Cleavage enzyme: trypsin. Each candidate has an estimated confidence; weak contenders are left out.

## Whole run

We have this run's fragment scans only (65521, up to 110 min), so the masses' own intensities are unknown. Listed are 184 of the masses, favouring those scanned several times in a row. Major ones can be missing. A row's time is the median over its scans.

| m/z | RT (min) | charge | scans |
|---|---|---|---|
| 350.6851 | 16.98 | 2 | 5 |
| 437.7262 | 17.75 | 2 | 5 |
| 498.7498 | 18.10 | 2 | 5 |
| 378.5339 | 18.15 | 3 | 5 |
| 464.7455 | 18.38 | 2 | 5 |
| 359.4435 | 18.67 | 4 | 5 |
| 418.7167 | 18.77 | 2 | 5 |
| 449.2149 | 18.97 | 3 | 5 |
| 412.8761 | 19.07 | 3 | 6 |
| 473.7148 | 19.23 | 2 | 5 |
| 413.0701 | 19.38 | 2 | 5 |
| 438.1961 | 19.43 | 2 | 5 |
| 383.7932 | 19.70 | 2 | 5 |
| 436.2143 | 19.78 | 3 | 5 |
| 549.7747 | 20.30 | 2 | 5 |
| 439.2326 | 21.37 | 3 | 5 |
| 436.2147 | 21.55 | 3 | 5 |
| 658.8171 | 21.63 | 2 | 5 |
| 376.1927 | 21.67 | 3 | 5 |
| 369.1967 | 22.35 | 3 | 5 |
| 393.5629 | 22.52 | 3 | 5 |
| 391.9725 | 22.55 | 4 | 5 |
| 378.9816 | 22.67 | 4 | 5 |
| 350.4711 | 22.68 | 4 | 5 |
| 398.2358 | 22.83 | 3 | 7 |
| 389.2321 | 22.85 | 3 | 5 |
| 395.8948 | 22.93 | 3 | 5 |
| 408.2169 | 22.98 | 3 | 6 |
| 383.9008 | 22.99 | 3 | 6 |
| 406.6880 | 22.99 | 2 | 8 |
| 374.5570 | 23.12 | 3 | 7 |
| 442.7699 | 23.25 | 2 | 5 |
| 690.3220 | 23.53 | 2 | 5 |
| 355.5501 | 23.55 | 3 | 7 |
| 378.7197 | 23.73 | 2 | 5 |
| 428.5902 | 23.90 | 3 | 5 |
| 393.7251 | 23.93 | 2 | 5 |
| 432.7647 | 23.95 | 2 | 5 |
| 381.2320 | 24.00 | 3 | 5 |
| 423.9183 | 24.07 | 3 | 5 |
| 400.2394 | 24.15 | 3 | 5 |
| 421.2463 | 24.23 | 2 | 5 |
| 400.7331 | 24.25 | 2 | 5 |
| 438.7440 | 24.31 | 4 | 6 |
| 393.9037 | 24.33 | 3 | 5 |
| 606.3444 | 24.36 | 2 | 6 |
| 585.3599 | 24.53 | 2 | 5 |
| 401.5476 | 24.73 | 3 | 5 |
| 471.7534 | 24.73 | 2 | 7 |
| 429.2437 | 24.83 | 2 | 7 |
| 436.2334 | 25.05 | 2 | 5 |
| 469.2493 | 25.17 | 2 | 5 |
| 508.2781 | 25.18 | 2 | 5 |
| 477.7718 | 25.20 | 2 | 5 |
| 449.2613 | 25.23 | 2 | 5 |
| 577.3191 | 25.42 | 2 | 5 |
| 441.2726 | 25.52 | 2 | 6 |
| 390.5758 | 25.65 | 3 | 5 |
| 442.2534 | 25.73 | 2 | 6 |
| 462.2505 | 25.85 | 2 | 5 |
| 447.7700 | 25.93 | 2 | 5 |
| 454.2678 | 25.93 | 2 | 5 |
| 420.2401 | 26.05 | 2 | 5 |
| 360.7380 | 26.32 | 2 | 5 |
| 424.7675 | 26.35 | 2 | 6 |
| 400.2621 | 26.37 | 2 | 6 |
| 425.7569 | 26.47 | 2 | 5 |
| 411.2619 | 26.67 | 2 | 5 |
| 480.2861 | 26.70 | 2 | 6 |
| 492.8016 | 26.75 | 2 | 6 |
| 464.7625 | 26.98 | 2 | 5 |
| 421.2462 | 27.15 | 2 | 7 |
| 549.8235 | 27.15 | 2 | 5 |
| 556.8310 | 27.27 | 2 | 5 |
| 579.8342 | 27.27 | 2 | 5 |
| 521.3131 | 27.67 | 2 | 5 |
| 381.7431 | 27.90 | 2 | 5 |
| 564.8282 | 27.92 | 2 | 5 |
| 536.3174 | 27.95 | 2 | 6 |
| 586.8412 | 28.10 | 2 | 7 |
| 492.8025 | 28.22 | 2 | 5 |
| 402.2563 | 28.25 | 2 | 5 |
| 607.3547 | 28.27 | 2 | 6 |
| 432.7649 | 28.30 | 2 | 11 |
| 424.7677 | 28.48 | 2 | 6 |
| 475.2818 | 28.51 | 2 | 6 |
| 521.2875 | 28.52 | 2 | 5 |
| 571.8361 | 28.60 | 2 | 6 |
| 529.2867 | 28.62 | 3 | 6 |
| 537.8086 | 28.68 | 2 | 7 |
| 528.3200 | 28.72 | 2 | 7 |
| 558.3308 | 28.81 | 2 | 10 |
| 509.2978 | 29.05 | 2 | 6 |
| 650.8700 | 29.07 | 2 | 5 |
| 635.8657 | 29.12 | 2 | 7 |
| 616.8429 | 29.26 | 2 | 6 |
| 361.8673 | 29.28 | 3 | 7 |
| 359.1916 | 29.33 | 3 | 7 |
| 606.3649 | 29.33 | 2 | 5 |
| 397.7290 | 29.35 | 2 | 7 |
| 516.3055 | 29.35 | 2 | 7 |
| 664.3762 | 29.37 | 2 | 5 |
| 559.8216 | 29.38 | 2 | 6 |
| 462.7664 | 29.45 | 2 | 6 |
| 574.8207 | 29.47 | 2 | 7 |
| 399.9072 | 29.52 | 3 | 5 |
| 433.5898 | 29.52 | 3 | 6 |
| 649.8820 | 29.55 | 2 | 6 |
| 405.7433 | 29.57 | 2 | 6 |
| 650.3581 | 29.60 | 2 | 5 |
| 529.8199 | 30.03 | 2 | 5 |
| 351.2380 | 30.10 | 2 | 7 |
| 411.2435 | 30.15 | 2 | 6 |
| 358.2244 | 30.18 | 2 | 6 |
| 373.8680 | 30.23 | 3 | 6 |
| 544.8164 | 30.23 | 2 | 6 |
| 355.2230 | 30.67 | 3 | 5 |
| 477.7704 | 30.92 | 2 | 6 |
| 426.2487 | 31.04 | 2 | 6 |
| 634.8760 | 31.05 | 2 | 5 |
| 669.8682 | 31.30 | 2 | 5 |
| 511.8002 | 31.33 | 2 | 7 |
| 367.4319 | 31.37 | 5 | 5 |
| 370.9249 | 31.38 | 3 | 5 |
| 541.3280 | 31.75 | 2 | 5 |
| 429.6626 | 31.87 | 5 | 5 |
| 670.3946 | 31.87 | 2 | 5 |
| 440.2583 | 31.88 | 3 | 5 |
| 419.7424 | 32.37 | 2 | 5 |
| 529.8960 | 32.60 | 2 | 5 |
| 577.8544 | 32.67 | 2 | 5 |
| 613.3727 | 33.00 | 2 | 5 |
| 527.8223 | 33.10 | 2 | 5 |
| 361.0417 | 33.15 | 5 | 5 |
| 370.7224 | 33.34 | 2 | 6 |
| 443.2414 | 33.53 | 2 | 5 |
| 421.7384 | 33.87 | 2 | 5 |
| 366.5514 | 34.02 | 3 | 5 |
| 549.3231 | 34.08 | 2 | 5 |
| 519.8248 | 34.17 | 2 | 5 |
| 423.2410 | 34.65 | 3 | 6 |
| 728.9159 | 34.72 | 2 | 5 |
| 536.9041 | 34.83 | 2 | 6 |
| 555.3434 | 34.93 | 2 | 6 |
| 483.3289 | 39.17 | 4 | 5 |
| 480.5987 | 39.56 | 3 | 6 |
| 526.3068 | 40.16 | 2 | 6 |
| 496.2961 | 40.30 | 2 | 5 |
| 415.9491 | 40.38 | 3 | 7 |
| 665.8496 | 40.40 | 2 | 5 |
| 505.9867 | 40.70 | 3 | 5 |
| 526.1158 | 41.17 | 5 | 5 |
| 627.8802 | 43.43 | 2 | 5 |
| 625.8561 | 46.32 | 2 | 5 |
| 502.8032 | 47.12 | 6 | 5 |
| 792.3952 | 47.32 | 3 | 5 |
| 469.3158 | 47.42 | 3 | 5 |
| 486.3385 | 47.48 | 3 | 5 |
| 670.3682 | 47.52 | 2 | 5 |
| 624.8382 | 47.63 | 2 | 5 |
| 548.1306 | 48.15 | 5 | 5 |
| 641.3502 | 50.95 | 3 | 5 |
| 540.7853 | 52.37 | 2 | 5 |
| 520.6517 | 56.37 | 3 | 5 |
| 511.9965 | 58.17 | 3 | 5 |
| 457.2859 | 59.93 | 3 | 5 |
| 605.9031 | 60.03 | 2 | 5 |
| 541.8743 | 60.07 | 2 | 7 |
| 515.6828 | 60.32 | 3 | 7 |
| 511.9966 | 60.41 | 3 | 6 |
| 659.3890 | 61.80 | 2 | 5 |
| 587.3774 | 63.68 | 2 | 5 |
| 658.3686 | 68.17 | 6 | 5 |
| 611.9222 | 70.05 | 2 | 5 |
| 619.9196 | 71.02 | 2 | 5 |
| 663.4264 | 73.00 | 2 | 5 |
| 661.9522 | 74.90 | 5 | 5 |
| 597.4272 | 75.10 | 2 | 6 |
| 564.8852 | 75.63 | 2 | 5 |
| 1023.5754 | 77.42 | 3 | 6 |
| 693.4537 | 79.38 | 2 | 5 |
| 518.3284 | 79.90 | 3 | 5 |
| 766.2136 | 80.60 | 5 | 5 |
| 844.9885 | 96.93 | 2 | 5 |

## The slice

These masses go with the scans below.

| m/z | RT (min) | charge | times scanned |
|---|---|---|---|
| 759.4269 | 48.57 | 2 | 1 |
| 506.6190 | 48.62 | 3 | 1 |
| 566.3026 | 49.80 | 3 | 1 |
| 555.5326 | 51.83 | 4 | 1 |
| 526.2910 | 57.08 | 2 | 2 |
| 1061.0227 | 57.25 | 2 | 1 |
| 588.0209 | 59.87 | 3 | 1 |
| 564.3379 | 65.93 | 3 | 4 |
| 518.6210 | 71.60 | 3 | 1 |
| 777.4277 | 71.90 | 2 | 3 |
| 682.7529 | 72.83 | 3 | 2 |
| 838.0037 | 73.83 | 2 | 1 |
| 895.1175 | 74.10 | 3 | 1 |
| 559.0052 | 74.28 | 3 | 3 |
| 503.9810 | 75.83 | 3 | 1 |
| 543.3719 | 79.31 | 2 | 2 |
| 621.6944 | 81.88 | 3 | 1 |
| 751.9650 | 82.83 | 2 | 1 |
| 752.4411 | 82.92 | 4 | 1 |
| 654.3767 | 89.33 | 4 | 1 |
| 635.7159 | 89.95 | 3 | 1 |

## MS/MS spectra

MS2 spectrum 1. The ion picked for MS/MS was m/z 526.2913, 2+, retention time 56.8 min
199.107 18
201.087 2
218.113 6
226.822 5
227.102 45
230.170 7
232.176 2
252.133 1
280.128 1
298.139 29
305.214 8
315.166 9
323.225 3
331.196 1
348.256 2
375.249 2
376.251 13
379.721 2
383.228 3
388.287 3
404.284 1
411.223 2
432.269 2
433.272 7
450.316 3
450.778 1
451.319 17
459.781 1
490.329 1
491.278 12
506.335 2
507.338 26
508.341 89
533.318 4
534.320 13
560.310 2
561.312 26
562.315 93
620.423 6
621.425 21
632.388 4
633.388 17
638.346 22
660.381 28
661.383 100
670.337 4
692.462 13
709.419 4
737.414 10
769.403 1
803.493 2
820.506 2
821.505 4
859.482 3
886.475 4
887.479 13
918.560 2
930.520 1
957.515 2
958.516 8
Peak annotations:
ion	m/z
y2 +AQ	218.113
y3 +P	315.166
b1 +[TMTpro]-A	376.251
b2 +N[Deamidated]	491.278
b3 +F	638.346
b4 +V	737.414
y2-NH3	201.087
y3-NH3	298.139
a1	348.256
a4	709.419
tag ion	305.214
Top hit: [TMTpro]-AN[Deamidated]FVPAQ (near certain)

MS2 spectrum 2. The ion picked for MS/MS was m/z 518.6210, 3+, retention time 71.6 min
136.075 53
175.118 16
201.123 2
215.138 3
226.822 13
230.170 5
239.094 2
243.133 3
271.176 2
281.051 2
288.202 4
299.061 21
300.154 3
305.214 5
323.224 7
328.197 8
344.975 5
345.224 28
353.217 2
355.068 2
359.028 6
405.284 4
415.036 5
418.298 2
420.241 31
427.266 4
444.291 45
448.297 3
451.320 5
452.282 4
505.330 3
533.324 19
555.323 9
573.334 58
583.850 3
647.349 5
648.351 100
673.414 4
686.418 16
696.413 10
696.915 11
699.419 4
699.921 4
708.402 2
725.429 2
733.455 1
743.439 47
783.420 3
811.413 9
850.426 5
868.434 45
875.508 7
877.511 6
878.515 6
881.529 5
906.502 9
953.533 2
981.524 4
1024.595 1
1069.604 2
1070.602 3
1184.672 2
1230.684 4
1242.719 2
Peak annotations:
ion	m/z
y1 +R	175.118
y2 +I	288.202
y3 +G	345.224
y4 +V	444.291
y5 +E	573.334
y6 +L	686.418
y7 +G	743.439
y8 +Y	906.502
b1 +[TMTpro]-D	420.241
b2 +I	533.324
b3 +D	648.351
b4 +Y	811.413
b5 +G	868.434
b6 +L	981.524
y2-NH3	271.176
y3-NH3	328.197
y4-NH3	427.266
y5-H2O	555.323
y7-H2O	725.429
b5-H2O	850.426
a2	505.330
a4	783.420
internal LE-CO	215.138
internal LE	243.133
internal GLE	300.154
imm. Y	136.075
tag ion	305.214
Top hit: [TMTpro]-DIDYGLEVGIR (near certain)

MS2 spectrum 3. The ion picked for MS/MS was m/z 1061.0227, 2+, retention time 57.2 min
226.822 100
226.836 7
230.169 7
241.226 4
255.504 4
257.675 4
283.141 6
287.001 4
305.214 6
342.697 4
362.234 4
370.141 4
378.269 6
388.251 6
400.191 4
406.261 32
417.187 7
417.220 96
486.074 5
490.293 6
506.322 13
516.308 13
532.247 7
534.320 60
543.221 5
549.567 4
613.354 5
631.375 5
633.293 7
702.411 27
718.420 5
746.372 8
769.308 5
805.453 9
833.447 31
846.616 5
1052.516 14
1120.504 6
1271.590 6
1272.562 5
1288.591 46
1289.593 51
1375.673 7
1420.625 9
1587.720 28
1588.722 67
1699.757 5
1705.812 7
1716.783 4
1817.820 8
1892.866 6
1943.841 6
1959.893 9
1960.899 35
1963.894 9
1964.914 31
Peak annotations:
ion	m/z
y4	417.220
y5 +D	532.247
y6 +T	633.293
y7 +L	746.372
y10 +NME	1120.504
y12 +PA	1288.591
y15 +PAM	1587.720
b1 +[TMTpro]-T	406.261
b2 +Q	534.320
b3 +P	631.375
b4 +A	702.411
b5 +M	833.447
b10	1375.673
y4-NH3	400.191
b2-H2O	516.308
a1	378.269
a2	506.322
a5	805.453
precursor-NH3²⁺	1052.516
internal PAN	283.141
internal PANME	543.221
tag ion	305.214
y12 13C	1289.593
Top hit: [TMTpro]-TQPAMPANMELTDGGQR (near certain)

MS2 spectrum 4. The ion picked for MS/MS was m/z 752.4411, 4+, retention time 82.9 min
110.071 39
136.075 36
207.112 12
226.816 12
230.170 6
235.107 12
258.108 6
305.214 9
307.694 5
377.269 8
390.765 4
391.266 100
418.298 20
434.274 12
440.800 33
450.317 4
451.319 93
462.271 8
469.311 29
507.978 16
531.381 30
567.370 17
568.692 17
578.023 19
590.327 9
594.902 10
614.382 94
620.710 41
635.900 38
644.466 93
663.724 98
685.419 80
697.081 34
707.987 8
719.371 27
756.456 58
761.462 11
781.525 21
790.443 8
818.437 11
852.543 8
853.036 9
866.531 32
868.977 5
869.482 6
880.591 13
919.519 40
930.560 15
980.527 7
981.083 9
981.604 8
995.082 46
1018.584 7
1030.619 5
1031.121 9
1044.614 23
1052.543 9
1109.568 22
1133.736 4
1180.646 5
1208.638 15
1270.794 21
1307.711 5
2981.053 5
Peak annotations:
ion	m/z
y1 +K[TMTpro]	451.319
y2 +Y	614.382
y2²⁺	307.694
y3 +A	685.419
y4 +A	756.456
y5 +Y	919.519
y6 +V	1018.584
y13²⁺	868.977
b1 +[TMTpro]-L	418.298
b2 +I	531.381
b3 +L	644.466
b4 +H	781.525
b4²⁺	391.266
b5 +V	880.591
b5²⁺	440.800
b6²⁺ +G	469.311
b8 +PV	1133.736
b8²⁺	567.370
b9 +H	1270.794
b9²⁺	635.900
b12²⁺ +PPG	761.462
b12³⁺	507.978
b14²⁺ +PI	866.531
b14³⁺	578.023
b15²⁺ +Q	930.560
b15³⁺	620.710
b16²⁺ +E	995.082
b16³⁺	663.724
b17²⁺ +V	1044.614
internal YA-CO	207.112
internal YA	235.107
internal QE	258.108
internal PPGPI	462.271
internal PPGPIQ	590.327
imm. H	110.071
imm. Y	136.075
tag ion	305.214
y13²⁺ 13C	869.482
Top hit: [TMTpro]-LILHVGPVHPPGPIQEVYAAYK[TMTpro] (near certain)

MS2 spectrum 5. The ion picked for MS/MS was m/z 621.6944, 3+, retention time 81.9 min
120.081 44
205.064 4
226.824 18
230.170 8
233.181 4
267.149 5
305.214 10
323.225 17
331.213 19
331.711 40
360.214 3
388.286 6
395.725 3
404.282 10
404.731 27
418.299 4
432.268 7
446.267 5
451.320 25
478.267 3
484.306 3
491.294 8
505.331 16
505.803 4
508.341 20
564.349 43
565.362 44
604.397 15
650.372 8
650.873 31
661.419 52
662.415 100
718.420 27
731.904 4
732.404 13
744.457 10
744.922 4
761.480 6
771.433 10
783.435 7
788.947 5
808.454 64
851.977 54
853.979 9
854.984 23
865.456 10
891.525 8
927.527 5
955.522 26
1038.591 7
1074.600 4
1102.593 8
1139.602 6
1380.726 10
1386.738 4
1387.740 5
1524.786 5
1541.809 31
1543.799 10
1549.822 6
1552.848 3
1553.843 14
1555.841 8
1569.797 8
Peak annotations:
ion	m/z
y1 +K[TMTpro]	451.320
y2 +G	508.341
y3 +G	565.362
y4 +P	662.415
y4²⁺	331.711
y5 +V	761.480
b1 +[TMTpro]-V	404.282
b2 +T	505.331
b3 +V	604.397
b4 +G	661.419
b5 +M[Oxidation]	808.454
b6 +F	955.522
b7 +F	1102.593
y5-NH3	744.457
y6-NH3	891.525
y6-NH3²⁺	446.267
y7-NH3	1038.591
a6	927.527
a7	1074.600
internal GM[Oxidation]	205.064
imm. F	120.081
tag ion	305.214
Top hit: [TMTpro]-VTVGM[Oxidation]FFVPGGK[TMTpro] (near certain)

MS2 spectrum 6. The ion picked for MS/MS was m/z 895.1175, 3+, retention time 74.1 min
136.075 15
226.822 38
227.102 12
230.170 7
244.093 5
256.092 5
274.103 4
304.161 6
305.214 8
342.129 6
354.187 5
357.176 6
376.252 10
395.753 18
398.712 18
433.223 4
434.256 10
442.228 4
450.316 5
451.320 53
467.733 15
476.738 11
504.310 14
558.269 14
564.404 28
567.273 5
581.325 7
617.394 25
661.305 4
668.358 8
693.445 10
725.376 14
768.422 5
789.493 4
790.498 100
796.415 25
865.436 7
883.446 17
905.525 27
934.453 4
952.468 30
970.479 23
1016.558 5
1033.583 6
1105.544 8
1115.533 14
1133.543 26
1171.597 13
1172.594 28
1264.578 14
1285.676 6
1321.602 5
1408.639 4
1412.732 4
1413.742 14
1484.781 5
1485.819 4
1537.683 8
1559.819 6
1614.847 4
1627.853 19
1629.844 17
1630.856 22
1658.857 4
Peak annotations:
ion	m/z
y1 +K[TMTpro]	451.320
y2 +I	564.404
y3 +E	693.445
y4 +P	790.498
y4²⁺	395.753
y5 +D	905.525
y6 +Q	1033.583
b1 +[TMTpro]-E	434.256
b2 +F	581.325
b3 +S	668.358
b4 +G	725.376
b5 +A	796.415
b6 +S	883.446
b7 +S	970.479
b8 +Y	1133.543
b9 +M	1264.578
b10 +G	1321.602
b11 +S	1408.639
b12 +E	1537.683
y6-NH3	1016.558
b6-H2O	865.436
b7-H2O	952.468
b8-H2O	1115.533
a5	768.422
a8	1105.544
internal PE	227.102
internal QD	244.093
internal GSE-H2O	256.092
internal GSE	274.103
internal DPE	342.129
internal LQD	357.176
imm. Y	136.075
tag ion	305.214
Top hit: [TMTpro]-EFSGASSYMGSELQDPEIK[TMTpro] (near certain)
Likely interfering peptide: [TMTpro]-AGALPASLEQLEER (2+), giving y2 304.161, b3 504.310, b4 617.394, y10 1171.597, y13 1412.732

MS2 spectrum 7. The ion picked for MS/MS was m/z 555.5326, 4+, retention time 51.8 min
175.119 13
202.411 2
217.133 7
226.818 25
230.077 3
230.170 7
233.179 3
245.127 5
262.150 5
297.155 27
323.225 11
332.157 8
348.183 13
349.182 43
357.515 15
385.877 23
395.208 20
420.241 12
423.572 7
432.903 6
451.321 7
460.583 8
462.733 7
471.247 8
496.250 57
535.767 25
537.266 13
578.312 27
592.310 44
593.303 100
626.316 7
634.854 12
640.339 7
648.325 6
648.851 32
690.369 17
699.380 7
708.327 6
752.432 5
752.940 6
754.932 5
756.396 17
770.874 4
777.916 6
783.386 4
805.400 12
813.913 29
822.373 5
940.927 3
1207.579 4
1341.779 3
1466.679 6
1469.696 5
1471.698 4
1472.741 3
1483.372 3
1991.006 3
Peak annotations:
ion	m/z
y1 +R	175.119
y2 +S	262.150
y3 +S	349.182
y4 +F	496.250
y5 +P	593.303
y5²⁺	297.155
y6 +D	708.327
y7 +N	822.373
b1 +[TMTpro]-D	420.241
b3 +NN	648.325
b5²⁺ +HR	471.247
b6²⁺ +E	535.767
b6³⁺	357.515
b7²⁺ +L	592.310
b7³⁺	395.208
b8²⁺ +L	648.851
b8³⁺	432.903
b9²⁺ +T	699.380
b10²⁺ +N	756.396
b11²⁺ +D	813.913
y2-NH3	245.127
y3-NH3	332.157
b5-NH3²⁺	462.733
b8-NH3²⁺	640.339
b9-H2O²⁺	690.369
b11-NH3²⁺	805.400
internal ND	230.077
Top hit: [TMTpro]-DNNHRELLTNDPFSSR (near certain)

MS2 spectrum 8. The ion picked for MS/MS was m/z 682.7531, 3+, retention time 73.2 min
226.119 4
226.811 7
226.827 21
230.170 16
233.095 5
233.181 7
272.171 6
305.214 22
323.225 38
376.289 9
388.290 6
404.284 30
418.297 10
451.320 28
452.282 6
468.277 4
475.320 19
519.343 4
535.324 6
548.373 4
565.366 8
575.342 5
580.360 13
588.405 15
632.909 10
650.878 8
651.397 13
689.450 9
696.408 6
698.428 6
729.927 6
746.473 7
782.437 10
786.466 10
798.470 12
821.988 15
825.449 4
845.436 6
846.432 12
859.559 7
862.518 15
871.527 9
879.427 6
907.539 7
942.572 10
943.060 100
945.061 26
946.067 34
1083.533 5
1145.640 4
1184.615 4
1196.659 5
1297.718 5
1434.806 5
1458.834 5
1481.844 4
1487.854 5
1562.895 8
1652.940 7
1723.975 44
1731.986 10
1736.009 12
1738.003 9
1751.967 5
Peak annotations:
ion	m/z
y1 +K[TMTpro]	451.320
y2 +E	580.360
y3 +A	651.397
y9²⁺	821.988
b1 +[TMTpro]-V	404.284
b2 +M	535.324
b7²⁺	698.428
b9²⁺ +AE	798.470
y4-H2O	746.473
a1	376.289
tag ion	305.214
Top hit: [TMTpro]-VMSK[TMTpro]LDIAEK[TMTpro] (likely)

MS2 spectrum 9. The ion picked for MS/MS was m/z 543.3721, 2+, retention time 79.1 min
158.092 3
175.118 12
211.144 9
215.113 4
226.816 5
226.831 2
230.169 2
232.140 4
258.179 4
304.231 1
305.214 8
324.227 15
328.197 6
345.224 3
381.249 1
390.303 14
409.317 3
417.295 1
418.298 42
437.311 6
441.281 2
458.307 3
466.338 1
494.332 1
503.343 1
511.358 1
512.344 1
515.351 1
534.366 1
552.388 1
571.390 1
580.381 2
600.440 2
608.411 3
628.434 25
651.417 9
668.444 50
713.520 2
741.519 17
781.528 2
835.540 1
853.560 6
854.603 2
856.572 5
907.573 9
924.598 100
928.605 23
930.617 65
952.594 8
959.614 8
Peak annotations:
ion	m/z
y1 +R	175.118
y2 +G	232.140
y3 +I	345.224
y4 +I	458.307
y5 +L	571.390
y6 +P	668.444
b1 +[TMTpro]-I	418.298
b2 +P	515.351
b3 +L	628.434
b4 +I	741.519
b5 +I	854.603
y1-NH3	158.092
y2-NH3	215.113
y3-NH3	328.197
y4-NH3	441.281
y6-NH3	651.417
a1	390.303
a3	600.440
a4	713.520
precursor-H2O²⁺	534.366
internal PL	211.144
internal PLI	324.227
internal PLII	437.311
internal PLIIG	494.332
tag ion	305.214
Top hit: [TMTpro]-IPLIIGR (very likely)

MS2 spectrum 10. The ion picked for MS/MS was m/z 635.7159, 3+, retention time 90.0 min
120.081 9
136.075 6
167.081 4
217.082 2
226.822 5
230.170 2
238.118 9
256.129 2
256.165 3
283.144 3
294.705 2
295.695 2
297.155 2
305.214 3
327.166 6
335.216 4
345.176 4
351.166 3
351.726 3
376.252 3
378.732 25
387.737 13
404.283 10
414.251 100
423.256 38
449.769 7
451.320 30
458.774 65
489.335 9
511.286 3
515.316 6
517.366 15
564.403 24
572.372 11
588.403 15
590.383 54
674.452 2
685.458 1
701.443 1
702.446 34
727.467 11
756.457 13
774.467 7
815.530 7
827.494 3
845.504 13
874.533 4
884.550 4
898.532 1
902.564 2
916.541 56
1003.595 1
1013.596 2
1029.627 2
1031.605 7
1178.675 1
Peak annotations:
ion	m/z
y1 +K[TMTpro]	451.320
y2 +L	564.403
y3 +Y	727.467
y4 +F	874.533
b1 +[TMTpro]-V	404.283
b2 +L	517.366
b3 +A	588.403
b4 +N	702.446
b5 +L	815.530
b6 +S	902.564
b7 +E	1031.605
b8 +F	1178.675
b6-H2O	884.550
b7-H2O	1013.596
a4	674.452
imm. F	120.081
imm. Y	136.075
tag ion	305.214
Top hit: [TMTpro]-VLANLSEFYLK[TMTpro] (near certain)

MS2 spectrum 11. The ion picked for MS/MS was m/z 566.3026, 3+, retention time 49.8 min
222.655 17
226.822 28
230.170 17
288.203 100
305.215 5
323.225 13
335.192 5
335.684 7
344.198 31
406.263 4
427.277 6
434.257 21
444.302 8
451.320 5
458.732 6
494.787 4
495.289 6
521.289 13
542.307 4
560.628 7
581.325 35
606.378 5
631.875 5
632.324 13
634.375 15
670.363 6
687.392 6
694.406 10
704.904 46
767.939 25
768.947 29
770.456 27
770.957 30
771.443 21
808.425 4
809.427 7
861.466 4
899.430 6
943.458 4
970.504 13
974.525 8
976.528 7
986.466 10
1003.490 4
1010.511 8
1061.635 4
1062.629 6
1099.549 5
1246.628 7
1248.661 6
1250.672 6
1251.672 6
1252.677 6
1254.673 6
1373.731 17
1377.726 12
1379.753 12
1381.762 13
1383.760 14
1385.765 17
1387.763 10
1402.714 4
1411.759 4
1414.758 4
Peak annotations:
ion	m/z
y3 +IRR	444.302
y3²⁺	222.655
y5 +QD	687.392
y5²⁺	344.198
y7²⁺ +ND	458.732
y8 +S	1003.490
y10²⁺ +FL	632.324
b1 +[TMTpro]-E	434.257
b2 +F	581.325
b3 +L	694.406
b6 +SND	1010.511
y3-NH3	427.277
y4-NH3	542.307
y5-NH3	670.363
y5-H2O²⁺	335.192
y5-NH3²⁺	335.684
y7-NH3	899.430
y8-NH3	986.466
y9-NH3	1099.549
a1	406.263
precursor-NH3³⁺	560.628
tag ion	305.215
Top hit: [TMTpro]-EFLSNDQDIRR (near certain)

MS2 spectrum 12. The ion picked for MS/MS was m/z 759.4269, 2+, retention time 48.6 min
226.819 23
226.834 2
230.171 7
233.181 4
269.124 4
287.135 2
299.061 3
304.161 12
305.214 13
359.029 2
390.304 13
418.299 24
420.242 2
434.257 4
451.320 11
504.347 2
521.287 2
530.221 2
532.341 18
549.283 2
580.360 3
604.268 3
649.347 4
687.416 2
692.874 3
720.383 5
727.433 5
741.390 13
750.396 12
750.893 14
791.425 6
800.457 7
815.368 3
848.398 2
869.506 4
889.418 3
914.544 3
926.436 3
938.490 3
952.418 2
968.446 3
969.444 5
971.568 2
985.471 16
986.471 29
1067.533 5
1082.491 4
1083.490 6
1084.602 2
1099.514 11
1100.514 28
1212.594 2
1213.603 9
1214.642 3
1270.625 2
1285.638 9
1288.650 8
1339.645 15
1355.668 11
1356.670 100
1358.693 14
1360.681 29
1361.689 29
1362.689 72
Peak annotations:
ion	m/z
y1 +K[TMTpro]	451.320
y2 +E	580.360
y3 +F	727.433
y5 +AA	869.506
y7 +SQ	1084.602
b1 +[TMTpro]-E	434.257
b2 +S	521.287
b3 +Q	649.347
b4 +A	720.383
b5 +A	791.425
b6 +F	938.490
b7 +E	1067.533
tag ion	305.214
Top hit: [TMTpro]-ESQAAFEK[TMTpro] (very likely)
Likely interfering peptide: [TMTpro]-INPGNIGNEER (2+), giving y2 304.161, b2 532.341, y5 604.268, b5 800.457, y9 985.471, y10 1099.514

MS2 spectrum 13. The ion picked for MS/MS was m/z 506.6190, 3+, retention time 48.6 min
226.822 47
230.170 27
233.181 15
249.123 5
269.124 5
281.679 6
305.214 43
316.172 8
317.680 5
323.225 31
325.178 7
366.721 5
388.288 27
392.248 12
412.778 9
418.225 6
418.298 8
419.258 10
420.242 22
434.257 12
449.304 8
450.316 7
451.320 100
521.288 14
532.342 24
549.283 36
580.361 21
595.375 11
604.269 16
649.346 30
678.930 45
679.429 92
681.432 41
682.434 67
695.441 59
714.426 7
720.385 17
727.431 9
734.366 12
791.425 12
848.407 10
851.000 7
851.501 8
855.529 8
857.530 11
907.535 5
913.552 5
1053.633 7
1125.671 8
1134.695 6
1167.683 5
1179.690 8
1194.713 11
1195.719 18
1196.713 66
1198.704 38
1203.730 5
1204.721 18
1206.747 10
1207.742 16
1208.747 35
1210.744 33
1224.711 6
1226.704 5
Same neutral mass as scan 12, at another charge and at about the same time. The peaks in common include that scan's b1, b2, b3, b4, b5, y1, y2 and y3.
Peak annotations:
ion	m/z
y1 +K[TMTpro]	451.320
y2 +E	580.361
y3 +F	727.431
b1 +[TMTpro]-E	434.257
b2 +S	521.288
b3 +Q	649.346
b4 +A	720.385
b5 +A	791.425
y2-H2O²⁺	281.679
y5-H2O	851.501
tag ion	305.214
Top hit: [TMTpro]-ESQAAFEK[TMTpro] (near certain)

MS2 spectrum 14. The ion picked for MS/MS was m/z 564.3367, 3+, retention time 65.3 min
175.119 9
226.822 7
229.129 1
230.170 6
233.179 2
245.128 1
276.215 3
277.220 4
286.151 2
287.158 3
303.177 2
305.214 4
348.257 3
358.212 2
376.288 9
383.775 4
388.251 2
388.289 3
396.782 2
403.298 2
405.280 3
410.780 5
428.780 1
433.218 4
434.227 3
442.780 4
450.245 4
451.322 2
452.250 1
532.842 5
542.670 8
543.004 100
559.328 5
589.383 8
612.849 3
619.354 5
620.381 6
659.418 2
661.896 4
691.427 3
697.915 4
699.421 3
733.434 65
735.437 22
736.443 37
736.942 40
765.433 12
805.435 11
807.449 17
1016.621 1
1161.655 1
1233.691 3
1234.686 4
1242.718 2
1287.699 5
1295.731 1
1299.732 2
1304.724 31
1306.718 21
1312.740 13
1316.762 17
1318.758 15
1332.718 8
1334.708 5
Peak annotations:
ion	m/z
y1 +R	175.119
y3 +GA	303.177
y4 +F	450.245
y7 +PFI	807.449
y8²⁺ +K[TMTpro]	620.381
b1 +[TMTpro]-M[Oxidation]	452.250
b2²⁺ +K[TMTpro]	442.780
y2-NH3	229.129
y3-NH3	286.151
y4-NH3	433.218
precursor-CH4SO³⁺	543.004
tag ion	305.214
Top hit: [TMTpro]-M[Oxidation]K[TMTpro]PFIFGAR (very likely)

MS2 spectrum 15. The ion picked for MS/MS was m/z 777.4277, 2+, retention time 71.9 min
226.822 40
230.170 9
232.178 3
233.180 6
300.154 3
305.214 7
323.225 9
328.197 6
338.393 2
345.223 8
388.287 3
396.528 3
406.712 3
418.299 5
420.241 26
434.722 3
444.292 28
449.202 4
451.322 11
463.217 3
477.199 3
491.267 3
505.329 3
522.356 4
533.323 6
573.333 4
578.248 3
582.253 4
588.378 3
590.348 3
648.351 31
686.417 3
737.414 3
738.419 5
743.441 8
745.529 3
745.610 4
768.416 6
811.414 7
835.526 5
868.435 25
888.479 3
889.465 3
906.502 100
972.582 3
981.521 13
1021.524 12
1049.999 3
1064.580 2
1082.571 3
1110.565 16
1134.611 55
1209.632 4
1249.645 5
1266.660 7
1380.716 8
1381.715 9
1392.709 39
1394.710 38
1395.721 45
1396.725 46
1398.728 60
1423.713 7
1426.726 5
Same neutral mass as scan 2, at another charge and at about the same time. Shared peaks include scan 2's b5, b6, y3, y4, y5, y6, y7 and y8.
Peak annotations:
ion	m/z
y3 +GIR	345.223
y4 +V	444.292
y5 +E	573.333
y6 +L	686.417
y7 +G	743.441
y8 +Y	906.502
y9 +D	1021.524
y10 +I	1134.611
b1 +[TMTpro]-D	420.241
b2 +I	533.323
b3 +D	648.351
b4 +Y	811.414
b5 +G	868.435
b6 +L	981.521
b7 +E	1110.565
b8 +V	1209.632
b9 +G	1266.660
y3-NH3	328.197
a2	505.329
a7	1082.571
precursor-H2O²⁺	768.416
internal GLE	300.154
internal IDYG	449.202
internal YGLE	463.217
tag ion	305.214
Top hit: [TMTpro]-DIDYGLEVGIR (near certain)

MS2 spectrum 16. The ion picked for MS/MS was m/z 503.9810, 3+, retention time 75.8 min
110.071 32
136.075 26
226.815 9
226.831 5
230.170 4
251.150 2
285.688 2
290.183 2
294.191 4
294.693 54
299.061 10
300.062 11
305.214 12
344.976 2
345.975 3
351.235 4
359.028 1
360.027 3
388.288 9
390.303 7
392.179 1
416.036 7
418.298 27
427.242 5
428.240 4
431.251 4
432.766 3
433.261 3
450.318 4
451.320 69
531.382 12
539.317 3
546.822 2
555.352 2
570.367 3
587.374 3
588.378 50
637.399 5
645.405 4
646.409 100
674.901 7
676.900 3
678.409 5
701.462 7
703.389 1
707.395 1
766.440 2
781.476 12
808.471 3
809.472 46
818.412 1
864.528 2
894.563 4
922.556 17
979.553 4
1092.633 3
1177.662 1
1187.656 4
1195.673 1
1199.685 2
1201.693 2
Peak annotations:
ion	m/z
y1 +K[TMTpro]	451.320
y2 +H	588.378
y2²⁺	294.693
y3 +L	701.462
y3²⁺	351.235
y4 +Y	864.528
y4²⁺	432.766
y5 +D	979.553
y6 +L	1092.633
y6²⁺	546.822
b1 +[TMTpro]-I	418.298
b2 +L	531.382
b3 +D	646.409
b4 +Y	809.472
b5 +L	922.556
y2-H2O	570.367
a1	390.303
a4	781.476
a5	894.563
internal LH	251.150
internal LDY	392.179
imm. H	110.071
imm. Y	136.075
tag ion	305.214
Top hit: [TMTpro]-ILDYLHK[TMTpro] (near certain)

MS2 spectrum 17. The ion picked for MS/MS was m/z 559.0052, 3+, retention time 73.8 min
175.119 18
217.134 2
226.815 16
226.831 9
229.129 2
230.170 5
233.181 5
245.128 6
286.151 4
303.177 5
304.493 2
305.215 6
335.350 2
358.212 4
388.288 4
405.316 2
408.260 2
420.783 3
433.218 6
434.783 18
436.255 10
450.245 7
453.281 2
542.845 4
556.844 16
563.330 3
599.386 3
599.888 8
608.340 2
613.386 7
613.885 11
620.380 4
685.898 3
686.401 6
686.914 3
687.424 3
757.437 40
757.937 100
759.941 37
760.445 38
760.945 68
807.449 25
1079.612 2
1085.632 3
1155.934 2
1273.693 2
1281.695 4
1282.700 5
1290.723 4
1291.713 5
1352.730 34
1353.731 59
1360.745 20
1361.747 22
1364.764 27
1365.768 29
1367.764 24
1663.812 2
Against scan 14, this peptide measures about 15.99 Da lighter. Recurring here: that scan's y1, y3, y4, y7 and y8²⁺. Moved by the same mass, divided by the ion's charge: scan 14's b1 to 436.255, b2²⁺ to 434.783.
Peak annotations:
ion	m/z
y1 +R	175.119
y3 +GA	303.177
y4 +F	450.245
y5 +I	563.330
y7 +PF	807.449
y8²⁺ +K[TMTpro]	620.380
b1 +[TMTpro]-M	436.255
b2²⁺ +K[TMTpro]	434.783
b4²⁺ +PF	556.844
b5²⁺ +I	613.386
b6²⁺ +F	686.914
y2-NH3	229.129
y3-NH3	286.151
y4-NH3	433.218
a1	408.260
tag ion	305.215
b5²⁺ 13C	613.885
Top hit: [TMTpro]-MK[TMTpro]PFIFGAR (near certain)

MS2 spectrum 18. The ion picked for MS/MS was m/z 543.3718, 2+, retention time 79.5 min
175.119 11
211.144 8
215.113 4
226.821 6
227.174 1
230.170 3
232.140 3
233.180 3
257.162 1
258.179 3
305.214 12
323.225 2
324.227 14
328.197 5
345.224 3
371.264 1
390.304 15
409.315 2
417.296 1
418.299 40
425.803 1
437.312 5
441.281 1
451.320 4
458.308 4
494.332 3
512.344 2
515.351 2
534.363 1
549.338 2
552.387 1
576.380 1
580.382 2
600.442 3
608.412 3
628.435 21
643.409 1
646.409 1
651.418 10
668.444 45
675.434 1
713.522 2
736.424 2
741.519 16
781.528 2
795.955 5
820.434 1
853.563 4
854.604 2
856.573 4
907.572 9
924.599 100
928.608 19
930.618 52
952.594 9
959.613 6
Same precursor as scan 9 and at about the same time. The peaks in common include scan 9's b3, b4, b5, y1, y2, y3, y4 and y6.
Peak annotations:
ion	m/z
y1 +R	175.119
y2 +G	232.140
y3 +I	345.224
y4 +I	458.308
y6 +PL	668.444
b1 +[TMTpro]-I	418.299
b2 +P	515.351
b3 +L	628.435
b4 +I	741.519
b5 +I	854.604
y2-NH3	215.113
y3-NH3	328.197
y4-NH3	441.281
y6-NH3	651.418
a1	390.304
a3	600.442
a4	713.522
precursor-H2O²⁺	534.363
internal PLI	324.227
internal PLII	437.312
internal PLIIG	494.332
tag ion	305.214
Top hit: [TMTpro]-IPLIIGR (very likely)

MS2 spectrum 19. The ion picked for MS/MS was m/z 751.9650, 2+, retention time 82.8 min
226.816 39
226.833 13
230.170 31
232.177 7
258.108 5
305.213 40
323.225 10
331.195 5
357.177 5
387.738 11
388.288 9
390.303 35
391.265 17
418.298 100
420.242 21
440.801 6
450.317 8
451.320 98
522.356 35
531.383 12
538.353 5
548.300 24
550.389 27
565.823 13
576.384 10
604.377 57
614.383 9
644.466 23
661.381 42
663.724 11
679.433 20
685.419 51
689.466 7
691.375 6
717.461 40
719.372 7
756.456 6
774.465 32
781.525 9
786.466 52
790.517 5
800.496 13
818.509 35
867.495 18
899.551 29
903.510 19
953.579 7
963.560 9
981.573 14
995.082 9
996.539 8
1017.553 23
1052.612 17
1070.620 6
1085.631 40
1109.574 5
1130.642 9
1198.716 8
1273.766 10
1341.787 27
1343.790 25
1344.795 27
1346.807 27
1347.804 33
Peak annotations:
ion	m/z
y1 +K[TMTpro]	451.320
y2 +A	522.356
y3 +Y	685.419
y4 +T	786.466
y5 +L	899.551
y6 +W	1085.631
b1 +[TMTpro]-L	418.298
b2 +W	604.377
b3 +L	717.461
b4 +T	818.509
b5 +Y	981.573
b6 +A	1052.612
b4-H2O	800.496
b5-H2O	963.560
a1	390.303
a2	576.384
a3	689.466
a4	790.517
a5	953.579
tag ion	305.213
Top hit: [TMTpro]-LWLTYAK[TMTpro] (near certain)

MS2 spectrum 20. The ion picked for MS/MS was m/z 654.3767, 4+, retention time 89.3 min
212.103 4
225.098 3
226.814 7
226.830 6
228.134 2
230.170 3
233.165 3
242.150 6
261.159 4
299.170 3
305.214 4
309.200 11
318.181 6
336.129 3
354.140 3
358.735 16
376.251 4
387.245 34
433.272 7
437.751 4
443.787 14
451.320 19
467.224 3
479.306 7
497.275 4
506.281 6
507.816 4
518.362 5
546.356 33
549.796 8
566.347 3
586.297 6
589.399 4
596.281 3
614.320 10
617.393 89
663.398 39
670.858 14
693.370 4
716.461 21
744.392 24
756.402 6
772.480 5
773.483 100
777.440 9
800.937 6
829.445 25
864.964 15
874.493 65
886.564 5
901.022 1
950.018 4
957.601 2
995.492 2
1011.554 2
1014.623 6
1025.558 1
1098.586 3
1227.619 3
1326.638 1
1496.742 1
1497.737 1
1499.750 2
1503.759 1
Peak annotations:
ion	m/z
y1 +K[TMTpro]	451.320
y2 +D	566.347
y3 +P	663.398
y4 +N	777.440
y5 +P	874.493
y5²⁺	437.751
y6 +H	1011.554
y6²⁺	506.281
y7 +S	1098.586
y7²⁺	549.796
y8 +E	1227.619
y8²⁺	614.320
y9²⁺ +I	670.858
y10²⁺ +F	744.392
y11²⁺ +L	800.937
y12²⁺ +G	829.445
y13²⁺ +A	864.964
y15²⁺ +GL	950.018
b1 +[TMTpro]-A	376.251
b2 +G	433.272
b3 +L	546.356
b4 +A	617.393
b5 +V	716.461
b6 +G	773.483
b7 +L	886.564
b8 +A	957.601
b9 +G	1014.623
y6-H2O²⁺	497.275
a3	518.362
a4	589.399
internal PN	212.103
internal SH	225.098
internal AVG	228.134
internal LF-CO	233.165
internal GLA	242.150
internal LF	261.159
internal GLAG	299.170
internal GLF	318.181
internal ESH-H2O	336.129
internal ESH	354.140
internal IESH	467.224
tag ion	305.214
Top hit: [TMTpro]-AGLAVGLAGLFIESHPNPDK[TMTpro] (near certain)

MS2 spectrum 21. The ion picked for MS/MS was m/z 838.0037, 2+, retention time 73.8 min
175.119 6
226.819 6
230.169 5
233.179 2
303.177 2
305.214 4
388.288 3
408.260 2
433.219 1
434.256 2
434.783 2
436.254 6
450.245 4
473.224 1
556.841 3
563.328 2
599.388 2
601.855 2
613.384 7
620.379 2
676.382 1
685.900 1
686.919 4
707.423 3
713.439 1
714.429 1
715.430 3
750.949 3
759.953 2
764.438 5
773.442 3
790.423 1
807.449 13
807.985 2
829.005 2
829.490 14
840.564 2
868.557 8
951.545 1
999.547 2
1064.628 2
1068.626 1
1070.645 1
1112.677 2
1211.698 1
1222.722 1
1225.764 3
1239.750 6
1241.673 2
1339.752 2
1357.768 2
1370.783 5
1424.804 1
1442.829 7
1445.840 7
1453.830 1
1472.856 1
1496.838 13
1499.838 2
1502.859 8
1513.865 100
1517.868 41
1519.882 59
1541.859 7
The same neutral mass as scan 17, at another charge and at about the same time. Shared peaks include scan 17's b5²⁺, b6²⁺, y1, y3, y4, y5, y7 and y8²⁺.
Peak annotations:
ion	m/z
y1 +R	175.119
y3 +GA	303.177
y4 +F	450.245
y5 +I	563.328
y7 +PF	807.449
y8 +K[TMTpro]	1239.750
y8²⁺	620.379
b1 +[TMTpro]-M	436.254
b2 +K[TMTpro]	868.557
b4 +PF	1112.677
b4²⁺	556.841
b5 +I	1225.764
b5²⁺	613.384
b6²⁺ +F	686.919
b7²⁺ +G	715.430
b8²⁺ +A	750.949
y4-NH3	433.219
y7-NH3	790.423
y8-NH3	1222.722
a1	408.260
a2	840.564
precursor-H2O²⁺	829.005
precursor-NH3²⁺	829.490
tag ion	305.214
Top hit: [TMTpro]-MK[TMTpro]PFIFGAR (near certain)

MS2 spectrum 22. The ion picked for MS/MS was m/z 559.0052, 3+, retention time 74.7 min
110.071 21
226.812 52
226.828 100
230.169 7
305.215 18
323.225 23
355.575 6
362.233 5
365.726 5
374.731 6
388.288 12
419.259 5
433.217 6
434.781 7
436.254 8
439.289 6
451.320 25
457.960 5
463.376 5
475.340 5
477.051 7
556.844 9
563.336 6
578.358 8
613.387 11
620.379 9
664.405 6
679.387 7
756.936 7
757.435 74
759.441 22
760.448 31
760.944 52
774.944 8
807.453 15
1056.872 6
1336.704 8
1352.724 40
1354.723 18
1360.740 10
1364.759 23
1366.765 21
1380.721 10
The same precursor as scan 17. The peaks in common include that scan's b1, b2²⁺, b4²⁺, b5²⁺, y5, y7 and y8²⁺.
Peak annotations:
ion	m/z
y5	563.336
y7 +PF	807.453
y8²⁺ +K[TMTpro]	620.379
b1 +[TMTpro]-M	436.254
b2²⁺ +K[TMTpro]	434.781
b4²⁺ +PF	556.844
b5²⁺ +I	613.387
y4-NH3	433.217
tag ion	305.215
Top hit: [TMTpro]-MK[TMTpro]PFIFGAR (very likely)

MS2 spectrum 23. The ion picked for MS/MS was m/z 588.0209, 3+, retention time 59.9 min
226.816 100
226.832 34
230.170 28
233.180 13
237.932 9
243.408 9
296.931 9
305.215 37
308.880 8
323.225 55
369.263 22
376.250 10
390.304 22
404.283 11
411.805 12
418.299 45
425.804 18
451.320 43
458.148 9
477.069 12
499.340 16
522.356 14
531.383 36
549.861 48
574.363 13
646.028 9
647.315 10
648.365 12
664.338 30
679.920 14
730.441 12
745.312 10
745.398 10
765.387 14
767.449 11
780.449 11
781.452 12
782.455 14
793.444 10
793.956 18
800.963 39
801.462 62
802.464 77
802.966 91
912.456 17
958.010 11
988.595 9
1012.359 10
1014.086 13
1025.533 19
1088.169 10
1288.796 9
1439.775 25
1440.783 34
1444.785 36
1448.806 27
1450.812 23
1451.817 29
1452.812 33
Peak annotations:
ion	m/z
y5	664.338
y6 +T	765.387
y7 +F	912.456
y8 +L	1025.533
b1²⁺ +[TMTpro]-K[TMTpro]	369.263
b2²⁺ +L	425.804
b3²⁺ +F	499.340
b4²⁺ +T	549.861
b6²⁺ +PY	679.920
b7²⁺ +T	730.441
y5-NH3	647.315
tag ion	305.215
Top hit: [TMTpro]-K[TMTpro]LFTPYTQR (near certain)

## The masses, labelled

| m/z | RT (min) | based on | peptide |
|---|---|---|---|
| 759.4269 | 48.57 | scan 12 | [TMTpro]-ESQAAFEK[TMTpro] |
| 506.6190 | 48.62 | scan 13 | [TMTpro]-ESQAAFEK[TMTpro] |
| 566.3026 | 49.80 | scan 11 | [TMTpro]-EFLSNDQDIRR |
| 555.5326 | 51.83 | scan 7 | [TMTpro]-DNNHRELLTNDPFSSR |
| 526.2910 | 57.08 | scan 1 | [TMTpro]-AN[Deamidated]FVPAQ |
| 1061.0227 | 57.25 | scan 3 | [TMTpro]-TQPAMPANMELTDGGQR |
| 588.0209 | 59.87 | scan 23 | [TMTpro]-K[TMTpro]LFTPYTQR |
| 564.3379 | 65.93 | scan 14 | [TMTpro]-M[Oxidation]K[TMTpro]PFIFGAR |
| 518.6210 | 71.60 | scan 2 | [TMTpro]-DIDYGLEVGIR |
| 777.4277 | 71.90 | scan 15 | [TMTpro]-DIDYGLEVGIR |
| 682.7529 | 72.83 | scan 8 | [TMTpro]-VMSK[TMTpro]LDIAEK[TMTpro] (uncertain) |
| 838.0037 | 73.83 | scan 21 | [TMTpro]-MK[TMTpro]PFIFGAR |
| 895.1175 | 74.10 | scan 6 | [TMTpro]-EFSGASSYMGSELQDPEIK[TMTpro] |
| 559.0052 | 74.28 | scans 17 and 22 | [TMTpro]-MK[TMTpro]PFIFGAR |
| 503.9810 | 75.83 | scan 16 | [TMTpro]-ILDYLHK[TMTpro] |
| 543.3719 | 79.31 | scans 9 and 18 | [TMTpro]-IPLIIGR |
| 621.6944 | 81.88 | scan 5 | [TMTpro]-VTVGM[Oxidation]FFVPGGK[TMTpro] |
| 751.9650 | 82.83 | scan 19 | [TMTpro]-LWLTYAK[TMTpro] |
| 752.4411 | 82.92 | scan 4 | [TMTpro]-LILHVGPVHPPGPIQEVYAAYK[TMTpro] |
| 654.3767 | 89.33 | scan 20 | [TMTpro]-AGLAVGLAGLFIESHPNPDK[TMTpro] |
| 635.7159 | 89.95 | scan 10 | [TMTpro]-VLANLSEFYLK[TMTpro] |